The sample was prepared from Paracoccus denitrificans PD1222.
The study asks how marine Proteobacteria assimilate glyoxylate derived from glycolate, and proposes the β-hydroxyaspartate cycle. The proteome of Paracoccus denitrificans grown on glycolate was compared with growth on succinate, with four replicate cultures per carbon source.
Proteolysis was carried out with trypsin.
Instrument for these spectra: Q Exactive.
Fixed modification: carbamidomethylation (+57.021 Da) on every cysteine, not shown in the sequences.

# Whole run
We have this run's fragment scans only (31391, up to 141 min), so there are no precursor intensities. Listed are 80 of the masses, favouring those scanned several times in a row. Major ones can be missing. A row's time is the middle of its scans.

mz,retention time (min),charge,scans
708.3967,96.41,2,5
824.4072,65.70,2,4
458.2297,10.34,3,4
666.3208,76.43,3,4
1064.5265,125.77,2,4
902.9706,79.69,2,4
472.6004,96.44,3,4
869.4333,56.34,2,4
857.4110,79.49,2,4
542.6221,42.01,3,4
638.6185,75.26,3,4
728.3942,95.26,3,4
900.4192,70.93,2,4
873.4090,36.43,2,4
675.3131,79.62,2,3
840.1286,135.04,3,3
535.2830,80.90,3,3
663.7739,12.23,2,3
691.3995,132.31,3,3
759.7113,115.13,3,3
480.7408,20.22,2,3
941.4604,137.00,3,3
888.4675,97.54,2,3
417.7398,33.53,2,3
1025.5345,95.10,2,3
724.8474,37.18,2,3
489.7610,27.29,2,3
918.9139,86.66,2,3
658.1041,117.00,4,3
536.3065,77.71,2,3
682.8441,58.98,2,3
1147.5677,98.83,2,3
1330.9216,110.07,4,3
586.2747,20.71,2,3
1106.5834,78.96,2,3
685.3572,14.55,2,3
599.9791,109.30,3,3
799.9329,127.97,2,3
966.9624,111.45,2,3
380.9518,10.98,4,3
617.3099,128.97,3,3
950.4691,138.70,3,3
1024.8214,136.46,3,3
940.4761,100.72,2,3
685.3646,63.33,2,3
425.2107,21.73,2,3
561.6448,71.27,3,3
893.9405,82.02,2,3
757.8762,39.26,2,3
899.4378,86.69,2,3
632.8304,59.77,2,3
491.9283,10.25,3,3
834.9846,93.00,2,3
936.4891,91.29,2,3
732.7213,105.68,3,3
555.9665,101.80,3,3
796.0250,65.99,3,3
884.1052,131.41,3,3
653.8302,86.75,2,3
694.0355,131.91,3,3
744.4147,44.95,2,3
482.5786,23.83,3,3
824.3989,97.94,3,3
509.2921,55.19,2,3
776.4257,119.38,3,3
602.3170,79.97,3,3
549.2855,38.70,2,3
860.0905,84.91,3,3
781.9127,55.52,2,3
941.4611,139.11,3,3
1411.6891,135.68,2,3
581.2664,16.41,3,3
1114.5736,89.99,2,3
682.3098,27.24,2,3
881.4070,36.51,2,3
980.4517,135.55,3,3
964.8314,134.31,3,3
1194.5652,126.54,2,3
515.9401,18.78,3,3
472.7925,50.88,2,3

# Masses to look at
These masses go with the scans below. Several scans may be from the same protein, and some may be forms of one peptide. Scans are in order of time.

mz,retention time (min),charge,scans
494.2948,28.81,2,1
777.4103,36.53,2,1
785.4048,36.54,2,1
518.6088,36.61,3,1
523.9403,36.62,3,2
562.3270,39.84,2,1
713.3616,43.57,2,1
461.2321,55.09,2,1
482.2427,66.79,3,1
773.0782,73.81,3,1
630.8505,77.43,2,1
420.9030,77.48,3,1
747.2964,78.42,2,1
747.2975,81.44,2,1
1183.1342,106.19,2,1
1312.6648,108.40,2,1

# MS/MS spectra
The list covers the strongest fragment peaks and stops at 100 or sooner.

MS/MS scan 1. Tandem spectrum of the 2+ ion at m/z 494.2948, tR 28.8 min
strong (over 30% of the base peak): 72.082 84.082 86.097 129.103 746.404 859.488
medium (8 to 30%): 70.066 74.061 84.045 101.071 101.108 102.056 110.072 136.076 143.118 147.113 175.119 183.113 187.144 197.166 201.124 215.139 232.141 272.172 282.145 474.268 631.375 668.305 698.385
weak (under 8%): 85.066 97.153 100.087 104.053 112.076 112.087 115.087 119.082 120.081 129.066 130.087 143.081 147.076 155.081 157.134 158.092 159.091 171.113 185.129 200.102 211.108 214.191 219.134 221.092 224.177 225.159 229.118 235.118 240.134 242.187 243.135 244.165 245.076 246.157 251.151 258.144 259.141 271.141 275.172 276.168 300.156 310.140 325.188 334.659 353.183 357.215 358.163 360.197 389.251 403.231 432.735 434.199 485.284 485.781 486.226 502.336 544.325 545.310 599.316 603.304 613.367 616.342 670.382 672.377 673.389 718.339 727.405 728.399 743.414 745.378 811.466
First choice: KLDEIITR
Certainty: secure, 99%
Protein: YdhG-like domain-containing protein (Pden_2528, A1B521)
Matched peaks: 74.06 = T immonium, 84.05 = E-H2O immonium, 84.08 = K-NH3 immonium, 86.10 = L/I immonium, 101.11 = a1, 102.06 = E immonium, 112.09 = R-NH3 immonium, 158.09 = y1-NH3, 175.12 = y1, 214.19 = a2, 224.18 = b2-H2O, 225.16 = b2-NH3, 235.12 = b4-NH3^2, 242.19 = b2, 259.14 = y2-NH3, 276.17 = y2, 357.22 = b3, 358.16 = internal LDE, 389.25 = y3, 485.78 = parent-NH3^2, 502.34 = y4, 613.37 = y5-H2O, 631.38 = y5, 728.40 = y6-H2O, 746.40 = y6, 859.49 = y7

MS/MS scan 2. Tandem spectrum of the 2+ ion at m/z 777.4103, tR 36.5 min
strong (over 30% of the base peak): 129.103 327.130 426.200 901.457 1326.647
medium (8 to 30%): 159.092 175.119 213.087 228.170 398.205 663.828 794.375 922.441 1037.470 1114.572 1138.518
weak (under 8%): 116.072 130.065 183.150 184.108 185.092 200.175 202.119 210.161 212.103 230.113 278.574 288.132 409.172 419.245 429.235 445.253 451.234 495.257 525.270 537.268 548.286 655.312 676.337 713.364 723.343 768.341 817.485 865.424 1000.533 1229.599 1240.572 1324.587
First choice: KVPDNVPQQEMLR
Certainty: secure, 99%
Protein: Lysine--tRNA ligase (lysS, A1B1N2)
Matched peaks: 175.12 = y1, 185.09 = internal PD-CO, 200.18 = a2, 210.16 = b2-H2O, 213.09 = internal PD, 228.17 = b2, 327.13 = internal PDN, 419.25 = y3, 426.20 = internal VPDN, 451.23 = y7^2, 495.26 = b9-NH3^2, 537.27 = b5-NH3, 548.29 = y4, 655.31 = y11-NH3^2, 663.83 = y11^2, 676.34 = y5, 713.36 = y12^2, 901.46 = y7, 1000.53 = y8, 1114.57 = y9, 1229.60 = y10, 1326.65 = y11
Apparently also in the isolation window: QTWTDGAAYDAQAR (2+, m/z 777.35): 230.11 = b2, 445.25 = y4, 723.34 = y6, 794.38 = y7, 922.44 = y9, 1037.47 = y10, 1138.52 = y11, 1324.59 = y12

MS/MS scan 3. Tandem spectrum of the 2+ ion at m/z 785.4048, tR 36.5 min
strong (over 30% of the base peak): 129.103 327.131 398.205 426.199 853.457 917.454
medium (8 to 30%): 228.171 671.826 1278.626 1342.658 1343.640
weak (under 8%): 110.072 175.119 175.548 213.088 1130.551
Compared with scan 2, this peptide measures about 15.99 Da heavier. Recurring here: scan 2's b2 and y1. Moved by the same mass, divided by the ion's charge: that scan's y7 to 917.45, y11^2 to 671.83.
First choice: KVPDNVPQQEM(ox)LR
Certainty: probable, 90%
Protein: Lysine--tRNA ligase (lysS, A1B1N2)
Matched peaks: 175.12 = y1, 228.17 = b2, 327.13 = internal PDN, 426.20 = internal VPDN, 671.83 = y11^2, 853.46 = y7-CH4SO, 917.45 = y7

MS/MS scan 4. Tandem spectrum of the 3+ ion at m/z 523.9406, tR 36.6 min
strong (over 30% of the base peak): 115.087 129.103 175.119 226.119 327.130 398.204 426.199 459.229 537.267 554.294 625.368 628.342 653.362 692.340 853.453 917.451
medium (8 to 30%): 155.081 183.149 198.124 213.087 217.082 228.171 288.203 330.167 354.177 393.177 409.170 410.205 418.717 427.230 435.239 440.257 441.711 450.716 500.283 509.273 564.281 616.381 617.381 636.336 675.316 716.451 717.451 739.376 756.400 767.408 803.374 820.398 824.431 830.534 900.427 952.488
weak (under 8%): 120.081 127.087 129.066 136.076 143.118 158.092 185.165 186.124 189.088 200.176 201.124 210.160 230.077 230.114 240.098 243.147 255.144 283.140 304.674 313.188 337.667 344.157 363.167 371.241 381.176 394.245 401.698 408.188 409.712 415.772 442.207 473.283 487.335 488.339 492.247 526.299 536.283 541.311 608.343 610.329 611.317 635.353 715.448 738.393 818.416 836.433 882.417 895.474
The same neutral mass as scan 3, at another charge and at about the same time. Shared peaks include scan 3's b2, y1 and y7.
First choice: KVPDNVPQQEM(ox)LR
Certainty: secure, 99%
Protein: Lysine--tRNA ligase (lysS, A1B1N2)
Matched peaks: 158.09 = y1-NH3, 175.12 = y1, 200.18 = a2, 210.16 = b2-H2O, 228.17 = b2, 288.20 = y2, 327.13 = internal PDN, 337.67 = y5-H2O^2, 354.18 = internal PQQ, 371.24 = y3-CH4SO, 401.70 = y6-H2O^2, 426.20 = internal VPDN, 427.23 = y7-CH4SO^2, 435.24 = y3, 450.72 = y7-NH3^2, 459.23 = y7^2, 500.28 = y4-CH4SO, 526.30 = a5, 536.28 = b5-H2O, 537.27 = b5-NH3, 554.29 = b5, 564.28 = y4, 625.37 = a6, 628.34 = y5-CH4SO, 635.35 = b6-H2O, 636.34 = b6-NH3, 653.36 = b6, 675.32 = y5-NH3, 692.34 = y5, 756.40 = y6-CH4SO, 803.37 = y6-NH3, 820.40 = y6, 853.45 = y7-CH4SO, 900.43 = y7-NH3, 917.45 = y7

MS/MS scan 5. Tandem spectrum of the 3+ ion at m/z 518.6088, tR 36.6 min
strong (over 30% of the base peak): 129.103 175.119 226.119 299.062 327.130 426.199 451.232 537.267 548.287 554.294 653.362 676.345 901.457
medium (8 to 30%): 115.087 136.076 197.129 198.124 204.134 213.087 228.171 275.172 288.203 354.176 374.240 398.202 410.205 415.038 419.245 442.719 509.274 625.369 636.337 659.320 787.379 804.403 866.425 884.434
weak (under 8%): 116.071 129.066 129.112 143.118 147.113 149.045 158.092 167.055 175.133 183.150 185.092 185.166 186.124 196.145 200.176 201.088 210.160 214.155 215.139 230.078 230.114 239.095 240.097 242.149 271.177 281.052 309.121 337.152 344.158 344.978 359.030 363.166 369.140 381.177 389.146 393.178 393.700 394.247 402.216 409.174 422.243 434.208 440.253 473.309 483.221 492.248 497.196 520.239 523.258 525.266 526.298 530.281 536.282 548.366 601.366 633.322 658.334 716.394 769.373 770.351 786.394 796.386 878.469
The same neutral mass as scan 2, at another charge and at about the same time. Shared peaks include scan 2's b2, y1, y3, y4, y5, y7 and y7^2.
First choice: KVPDNVPQQEMLR
Certainty: secure, 99%
Protein: Lysine--tRNA ligase (lysS, A1B1N2)
Matched peaks: 129.11 = R immonium, 158.09 = y1-NH3, 175.12 = y1, 185.09 = internal PD-CO, 197.13 = internal VP, 198.12 = internal PQ-CO, 200.18 = a2, 210.16 = b2-H2O, 213.09 = internal PD, 226.12 = internal PQ, 228.17 = b2, 230.08 = internal DN, 271.18 = y2-NH3, 288.20 = y2, 327.13 = internal PDN, 354.18 = internal PQQ, 389.15 = internal QEM, 393.70 = y6-H2O^2, 402.22 = y3-NH3, 419.25 = y3, 422.24 = b4-H2O, 426.20 = internal VPDN, 440.25 = b4, 442.72 = y7-NH3^2, 451.23 = y7^2, 483.22 = internal PQQE, 492.25 = y8-NH3^2, 526.30 = a5, 530.28 = y4-H2O, 536.28 = b5-H2O, 537.27 = b5-NH3, 548.29 = y4, 554.29 = b5, 625.37 = a6, 636.34 = b6-NH3, 653.36 = b6, 658.33 = y5-H2O, 659.32 = y5-NH3, 676.35 = y5, 786.39 = y6-H2O, 787.38 = y6-NH3, 804.40 = y6, 878.47 = b8, 884.43 = y7-NH3, 901.46 = y7

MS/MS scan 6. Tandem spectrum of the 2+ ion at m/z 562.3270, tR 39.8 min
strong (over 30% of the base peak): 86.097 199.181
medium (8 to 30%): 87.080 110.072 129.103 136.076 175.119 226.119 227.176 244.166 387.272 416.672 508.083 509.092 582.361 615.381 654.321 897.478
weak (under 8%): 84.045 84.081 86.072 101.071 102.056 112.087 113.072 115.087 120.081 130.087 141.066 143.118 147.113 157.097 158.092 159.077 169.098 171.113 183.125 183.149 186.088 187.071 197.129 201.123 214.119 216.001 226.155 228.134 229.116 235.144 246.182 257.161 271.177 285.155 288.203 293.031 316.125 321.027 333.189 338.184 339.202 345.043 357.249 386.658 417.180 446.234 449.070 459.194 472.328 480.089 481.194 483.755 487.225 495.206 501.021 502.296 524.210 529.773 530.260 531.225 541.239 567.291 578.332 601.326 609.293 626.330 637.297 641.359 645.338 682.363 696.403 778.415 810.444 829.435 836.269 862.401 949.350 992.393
First choice: LLSGGNPQIPK
Certainty: secure, 99%
Protein: YdhG-like domain-containing protein (Pden_2528, A1B521)
Matched peaks: 84.05 = Q-NH3 immonium, 84.08 = K-NH3 immonium, 86.10 = L/I immonium, 101.07 = Q immonium, 129.10 = y1-H2O, 130.09 = y1-NH3, 147.11 = y1, 199.18 = a2, 201.12 = internal LS, 226.12 = internal PQ, 226.16 = y2-H2O, 227.18 = b2, 244.17 = y2, 316.13 = internal SGGN, 339.20 = internal PQI, 357.25 = y3, 582.36 = y5, 696.40 = y6, 810.44 = y8, 897.48 = y9

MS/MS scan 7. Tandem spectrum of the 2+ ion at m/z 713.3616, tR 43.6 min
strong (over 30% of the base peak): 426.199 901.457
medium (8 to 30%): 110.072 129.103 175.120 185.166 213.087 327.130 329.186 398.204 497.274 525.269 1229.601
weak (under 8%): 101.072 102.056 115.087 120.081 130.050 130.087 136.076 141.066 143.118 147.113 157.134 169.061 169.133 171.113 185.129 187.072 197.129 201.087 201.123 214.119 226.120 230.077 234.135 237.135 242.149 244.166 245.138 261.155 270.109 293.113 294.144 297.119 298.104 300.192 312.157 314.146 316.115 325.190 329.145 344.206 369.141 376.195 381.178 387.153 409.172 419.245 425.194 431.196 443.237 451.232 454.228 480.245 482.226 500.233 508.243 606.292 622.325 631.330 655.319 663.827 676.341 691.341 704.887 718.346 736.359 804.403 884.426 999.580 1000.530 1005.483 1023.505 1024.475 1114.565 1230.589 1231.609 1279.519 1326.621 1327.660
Against scan 5, this peptide measures about 128.10 Da lighter. Shared peaks include scan 5's y1, y3, y5, y6, y7 and y7^2. Shifted by that mass: scan 5's b4 to 312.16 (b3 here), b5 to 426.20 (b4 here), b6 to 525.27 (b5 here).
First choice: VPDNVPQQEMLR
Certainty: secure, 99%
Protein: Lysine--tRNA ligase (lysS, A1B1N2)
Matched peaks: 101.07 = Q immonium, 102.06 = E immonium, 169.13 = a2, 175.12 = y1, 197.13 = b2, 213.09 = internal PD, 214.12 = internal NV, 226.12 = internal PQ, 230.08 = internal DN, 294.14 = b3-H2O, 312.16 = b3, 325.19 = internal VPQ, 327.13 = internal PDN, 329.15 = internal DNV, 398.20 = a4, 409.17 = b4-NH3, 419.25 = y3, 426.20 = b4, 451.23 = y7^2, 497.27 = a5, 508.24 = b5-NH3, 525.27 = b5, 606.29 = y10-H2O^2, 622.33 = b6, 655.32 = y11-NH3^2, 663.83 = y11^2, 676.34 = y5, 804.40 = y6, 884.43 = y7-NH3, 901.46 = y7, 1000.53 = y8, 1114.57 = y9, 1229.60 = y10

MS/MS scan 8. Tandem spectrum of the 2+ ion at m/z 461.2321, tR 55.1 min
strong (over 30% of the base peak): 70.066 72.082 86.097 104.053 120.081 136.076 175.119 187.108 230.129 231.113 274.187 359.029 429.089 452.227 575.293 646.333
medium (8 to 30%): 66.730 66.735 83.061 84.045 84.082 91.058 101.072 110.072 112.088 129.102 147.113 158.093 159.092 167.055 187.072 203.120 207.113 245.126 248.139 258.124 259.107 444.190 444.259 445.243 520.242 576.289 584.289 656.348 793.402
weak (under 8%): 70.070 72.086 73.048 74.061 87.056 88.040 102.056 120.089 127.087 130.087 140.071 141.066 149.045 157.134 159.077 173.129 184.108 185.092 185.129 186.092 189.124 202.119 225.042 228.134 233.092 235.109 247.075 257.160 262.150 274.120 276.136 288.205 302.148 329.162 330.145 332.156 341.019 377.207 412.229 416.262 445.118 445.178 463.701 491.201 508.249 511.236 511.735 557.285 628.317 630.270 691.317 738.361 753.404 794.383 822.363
First choice: QFADWVR
Certainty: probable, 90%
Protein: YdhG-like domain-containing protein (Pden_2528, A1B521)
Matched peaks: 72.08 = V immonium, 84.05 = Q-NH3 immonium, 88.04 = D immonium, 101.07 = a1, 112.09 = R-NH3 immonium, 120.08 = F immonium, 158.09 = y1-NH3, 159.09 = W immonium, 175.12 = y1, 248.14 = a2, 257.16 = y2-NH3, 258.12 = b2-H2O, 259.11 = b2-NH3, 274.19 = y2, 276.14 = b2, 329.16 = b3-H2O, 330.15 = b3-NH3, 444.19 = b4-H2O, 445.18 = b4-NH3, 452.23 = parent-H2O^2, 557.29 = y4-H2O, 575.29 = y4, 628.32 = y5-H2O, 630.27 = b5-H2O, 646.33 = y5, 793.40 = y6

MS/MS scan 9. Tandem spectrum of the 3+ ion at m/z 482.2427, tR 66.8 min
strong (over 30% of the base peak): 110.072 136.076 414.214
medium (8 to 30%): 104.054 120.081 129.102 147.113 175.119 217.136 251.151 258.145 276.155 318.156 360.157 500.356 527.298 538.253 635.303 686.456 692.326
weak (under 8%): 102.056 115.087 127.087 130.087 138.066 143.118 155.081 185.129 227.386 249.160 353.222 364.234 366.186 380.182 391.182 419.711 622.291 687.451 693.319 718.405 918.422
First choice: YLHIPEGPFDEK
Certainty: secure, 99%
Protein: YdhG-like domain-containing protein (Pden_2528, A1B521)
Matched peaks: 102.06 = E immonium, 110.07 = H immonium, 120.08 = F immonium, 127.09 = internal GP-CO, 129.10 = y1-H2O, 130.09 = y1-NH3, 136.08 = Y immonium, 147.11 = y1, 155.08 = internal GP, 249.16 = a2, 251.15 = internal LH, 258.15 = y2-H2O, 276.16 = y2, 318.16 = y5^2, 360.16 = internal PFD, 364.23 = internal LHI, 391.18 = y3, 414.21 = b3, 527.30 = b4, 538.25 = y4, 635.30 = y5, 692.33 = y6, 918.42 = y8

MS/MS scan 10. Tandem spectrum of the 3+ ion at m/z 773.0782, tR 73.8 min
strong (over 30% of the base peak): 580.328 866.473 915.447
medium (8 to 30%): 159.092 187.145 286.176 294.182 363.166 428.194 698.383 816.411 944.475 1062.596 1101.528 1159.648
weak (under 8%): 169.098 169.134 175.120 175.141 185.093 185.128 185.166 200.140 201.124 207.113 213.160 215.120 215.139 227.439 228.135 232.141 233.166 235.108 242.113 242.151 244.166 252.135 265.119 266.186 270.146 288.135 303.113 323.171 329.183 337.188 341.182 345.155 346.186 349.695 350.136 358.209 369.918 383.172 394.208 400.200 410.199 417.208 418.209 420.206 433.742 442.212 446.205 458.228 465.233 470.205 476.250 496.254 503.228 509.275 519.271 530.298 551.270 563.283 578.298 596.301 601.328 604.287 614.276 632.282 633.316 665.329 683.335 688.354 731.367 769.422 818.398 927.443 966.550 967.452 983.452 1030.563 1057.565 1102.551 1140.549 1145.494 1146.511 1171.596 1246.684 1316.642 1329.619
First choice: SFQLSPAPATASPPVPAPATAGGPK
Certainty: secure, 99%
Protein: Multisubunit potassium/proton antiporter, PhaD subunit (Pden_0699, A1AZW7)
Matched peaks: 207.11 = a2, 235.11 = b2, 244.17 = y2, 252.14 = internal PAT-H2O, 270.15 = internal PAT, 294.18 = internal PPV, 329.18 = internal QLS, 337.19 = internal PAPA, 341.18 = y4-NH3, 345.16 = b3-H2O, 349.70 = y8^2, 358.21 = y4, 363.17 = b3, 433.74 = y10^2, 476.25 = b4, 509.28 = internal PAPATA, 530.30 = y6, 563.28 = b5, 580.33 = y13^2, 601.33 = y7, 698.38 = y8, 731.37 = b7, 769.42 = y9, 866.47 = y10, 1062.60 = y12, 1159.65 = y13, 1246.68 = y14
Apparently also in the isolation window: GTTWWPGQNVGMGR (2+, m/z 773.86): 175.12 = y1, 232.14 = y2, 420.21 = y4, 446.21 = b4, 519.27 = y5, 632.28 = b5, 633.32 = y6, 818.40 = y8, 915.45 = y9, 1101.53 = y10

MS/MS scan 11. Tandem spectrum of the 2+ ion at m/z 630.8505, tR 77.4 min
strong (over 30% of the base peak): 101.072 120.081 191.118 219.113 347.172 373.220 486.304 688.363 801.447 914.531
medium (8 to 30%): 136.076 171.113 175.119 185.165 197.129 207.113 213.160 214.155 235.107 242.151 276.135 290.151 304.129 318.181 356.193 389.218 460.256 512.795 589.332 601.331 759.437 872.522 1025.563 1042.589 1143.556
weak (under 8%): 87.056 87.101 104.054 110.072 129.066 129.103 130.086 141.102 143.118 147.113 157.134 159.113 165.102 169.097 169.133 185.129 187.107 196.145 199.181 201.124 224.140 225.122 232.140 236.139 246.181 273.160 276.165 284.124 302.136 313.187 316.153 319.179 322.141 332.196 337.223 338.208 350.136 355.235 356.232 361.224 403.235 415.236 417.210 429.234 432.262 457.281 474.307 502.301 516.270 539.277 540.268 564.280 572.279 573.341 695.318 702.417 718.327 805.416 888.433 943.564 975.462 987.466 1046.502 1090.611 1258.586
First choice: AFQIISDIPTR
Certainty: secure, 99%
Protein: Lysine--tRNA ligase (lysS, A1B1N2)
Matched peaks: 101.07 = Q immonium, 120.08 = F immonium, 175.12 = y1, 191.12 = a2, 201.12 = internal IS, 214.16 = internal QI-CO, 219.11 = b2, 242.15 = internal QI, 276.14 = internal FQ, 276.17 = y2, 316.15 = internal ISD, 319.18 = a3, 347.17 = b3, 355.24 = internal QII, 356.19 = y3-NH3, 373.22 = y3, 389.22 = internal FQI, 429.23 = internal IISD, 432.26 = a4, 460.26 = b4, 486.30 = y4, 502.30 = internal FQII, 512.80 = y9-H2O^2, 573.34 = b5, 601.33 = y5, 688.36 = y6, 801.45 = y7, 914.53 = y8, 1025.56 = y9-NH3, 1042.59 = y9

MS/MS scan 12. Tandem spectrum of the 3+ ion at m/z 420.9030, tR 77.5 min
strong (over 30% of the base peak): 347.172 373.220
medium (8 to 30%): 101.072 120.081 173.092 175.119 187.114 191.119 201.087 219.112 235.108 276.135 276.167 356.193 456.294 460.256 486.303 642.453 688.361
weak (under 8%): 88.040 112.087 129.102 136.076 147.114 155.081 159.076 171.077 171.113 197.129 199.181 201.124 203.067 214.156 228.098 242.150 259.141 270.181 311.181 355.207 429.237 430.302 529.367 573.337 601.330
Same neutral mass as scan 11, in a different charge state and at about the same time. The peaks in common include that scan's b4, b5, y1, y2, y3, y4, y5 and y6.
First choice: AFQIISDIPTR
Certainty: secure, 99%
Protein: Lysine--tRNA ligase (lysS, A1B1N2)
Matched peaks: 88.04 = D immonium, 101.07 = Q immonium, 112.09 = R-NH3 immonium, 120.08 = F immonium, 175.12 = y1, 187.11 = y3^2, 191.12 = a2, 201.12 = internal IS, 203.07 = internal SD, 214.16 = internal QI-CO, 219.11 = b2, 242.15 = internal QI, 259.14 = y2-NH3, 276.14 = internal FQ, 276.17 = y2, 347.17 = b3, 355.21 = y3-H2O, 356.19 = y3-NH3, 373.22 = y3, 429.24 = internal IISD, 460.26 = b4, 486.30 = y4, 573.34 = b5, 601.33 = y5, 688.36 = y6

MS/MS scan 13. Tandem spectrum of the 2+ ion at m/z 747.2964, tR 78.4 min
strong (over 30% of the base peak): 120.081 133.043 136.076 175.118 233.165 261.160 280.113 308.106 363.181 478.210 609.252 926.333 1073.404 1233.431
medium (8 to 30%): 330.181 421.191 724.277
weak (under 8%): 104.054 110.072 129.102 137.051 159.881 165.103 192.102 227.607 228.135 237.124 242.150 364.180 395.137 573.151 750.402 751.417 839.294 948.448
First choice: LFCFSDDMDGMR
Certainty: secure, 99%
Protein: Lysine--tRNA ligase (lysS, A1B1N2)
Matched peaks: 104.05 = M immonium, 120.08 = F immonium, 133.04 = C(cam) immonium, 175.12 = y1, 233.17 = a2, 261.16 = b2, 280.11 = internal FC-CO, 308.11 = internal FC, 363.18 = y3, 395.14 = internal CFS, 421.19 = b3, 478.21 = y4, 609.25 = y5, 724.28 = y6, 839.29 = y7, 926.33 = y8, 1073.40 = y9, 1233.43 = y10

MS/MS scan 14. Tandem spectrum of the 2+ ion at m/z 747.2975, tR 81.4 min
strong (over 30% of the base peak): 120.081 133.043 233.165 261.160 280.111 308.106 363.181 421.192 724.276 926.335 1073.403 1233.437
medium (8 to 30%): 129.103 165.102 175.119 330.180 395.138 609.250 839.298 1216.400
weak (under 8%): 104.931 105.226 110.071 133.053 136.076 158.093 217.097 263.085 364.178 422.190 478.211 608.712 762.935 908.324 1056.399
The same precursor as scan 13, but 3 min later. Recurring here: scan 13's y3, y4, y5, y6, y7, y8, y9 and y10.
First choice: LFCFSDDMDGMR
Certainty: secure, 99%
Protein: Lysine--tRNA ligase (lysS, A1B1N2)
Matched peaks: 120.08 = F immonium, 133.04 = C(cam) immonium, 158.09 = y1-NH3, 175.12 = y1, 233.17 = a2, 261.16 = b2, 280.11 = internal FC-CO, 308.11 = internal FC, 363.18 = y3, 395.14 = internal CFS, 421.19 = b3, 478.21 = y4, 608.71 = y10-NH3^2, 609.25 = y5, 724.28 = y6, 839.30 = y7, 908.32 = y8-H2O, 926.34 = y8, 1073.40 = y9, 1216.40 = y10-NH3, 1233.44 = y10

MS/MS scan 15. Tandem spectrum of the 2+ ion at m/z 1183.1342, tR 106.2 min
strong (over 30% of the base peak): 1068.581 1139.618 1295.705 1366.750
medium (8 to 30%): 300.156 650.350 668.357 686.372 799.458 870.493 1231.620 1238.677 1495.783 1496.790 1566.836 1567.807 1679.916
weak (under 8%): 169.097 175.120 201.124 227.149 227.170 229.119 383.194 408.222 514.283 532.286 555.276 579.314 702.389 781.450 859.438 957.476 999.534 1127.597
First choice: DIAITTALAEAGVAPTPAGIAQSAR
Certainty: probable, 90%
Matched peaks: 169.10 = internal AP, 175.12 = y1, 201.12 = a2, 229.12 = b2, 300.16 = b3, 514.28 = b5, 532.29 = y5, 668.36 = b7-H2O, 686.37 = b7, 702.39 = y7, 781.45 = b8-H2O, 799.46 = b8, 870.49 = b9, 999.53 = b10, 1068.58 = y11, 1127.60 = b12, 1139.62 = y12, 1238.68 = y13, 1295.71 = y14, 1366.75 = y15, 1495.78 = b16, 1496.79 = b16 13C, 1566.84 = y17, 1679.92 = y18

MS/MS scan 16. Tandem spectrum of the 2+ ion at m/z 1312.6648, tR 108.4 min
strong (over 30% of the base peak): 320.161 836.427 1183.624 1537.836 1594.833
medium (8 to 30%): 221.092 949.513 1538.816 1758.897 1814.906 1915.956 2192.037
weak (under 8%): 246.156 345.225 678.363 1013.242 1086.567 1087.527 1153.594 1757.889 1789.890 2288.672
First choice: GYVLFETGYGPSGLPHIGTFGEVAR
Certainty: secure, 99%
Protein: Lysine--tRNA ligase (lysS, A1B1N2)
Matched peaks: 221.09 = b2, 246.16 = y2, 320.16 = b3, 345.23 = y3, 678.36 = y6, 836.43 = y8, 949.51 = y9, 1086.57 = y10, 1087.53 = b10, 1183.62 = y11, 1537.84 = y15, 1594.83 = y16, 1757.89 = y17, 1758.90 = y17 13C, 1814.91 = y18, 1915.96 = y19

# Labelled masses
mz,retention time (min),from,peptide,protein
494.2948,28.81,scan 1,KLDEIITR,YdhG-like domain-containing protein (A1B521)
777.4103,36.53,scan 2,KVPDNVPQQEMLR,lysS
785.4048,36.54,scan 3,KVPDNVPQQEM(ox)LR,lysS
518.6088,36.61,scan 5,KVPDNVPQQEMLR,lysS
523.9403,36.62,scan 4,KVPDNVPQQEM(ox)LR,lysS
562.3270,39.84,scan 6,LLSGGNPQIPK,YdhG-like domain-containing protein (A1B521)
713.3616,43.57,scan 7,VPDNVPQQEMLR,lysS
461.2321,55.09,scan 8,QFADWVR,YdhG-like domain-containing protein (A1B521)
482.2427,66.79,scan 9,YLHIPEGPFDEK,YdhG-like domain-containing protein (A1B521)
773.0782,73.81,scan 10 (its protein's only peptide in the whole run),SFQLSPAPATASPPVPAPATAGGPK,"Multisubunit potassium/proton antiporter, PhaD subunit (A1AZW7) (rests on one peptide)"
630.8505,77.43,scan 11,AFQIISDIPTR,lysS
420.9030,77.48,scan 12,AFQIISDIPTR,lysS
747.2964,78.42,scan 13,LFCFSDDMDGMR,lysS
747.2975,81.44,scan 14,LFCFSDDMDGMR,lysS
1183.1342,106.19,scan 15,DIAITTALAEAGVAPTPAGIAQSAR,-
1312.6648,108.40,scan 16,GYVLFETGYGPSGLPHIGTFGEVAR,lysS

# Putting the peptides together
- Scans 1, 6, 8 and 9: 4 peptides of YdhG-like domain-containing protein (Pden_2528, A1B521). These scans cover residues 10-20, 44-51 and 110-128 of its 138 residues.
- Scans 2, 3, 4, 5, 7, 11, 12, 13, 14 and 16: 5 peptides of Lysine--tRNA ligase (lysS, A1B1N2). These scans cover residues 34-58 and 65-100 of its 530 residues.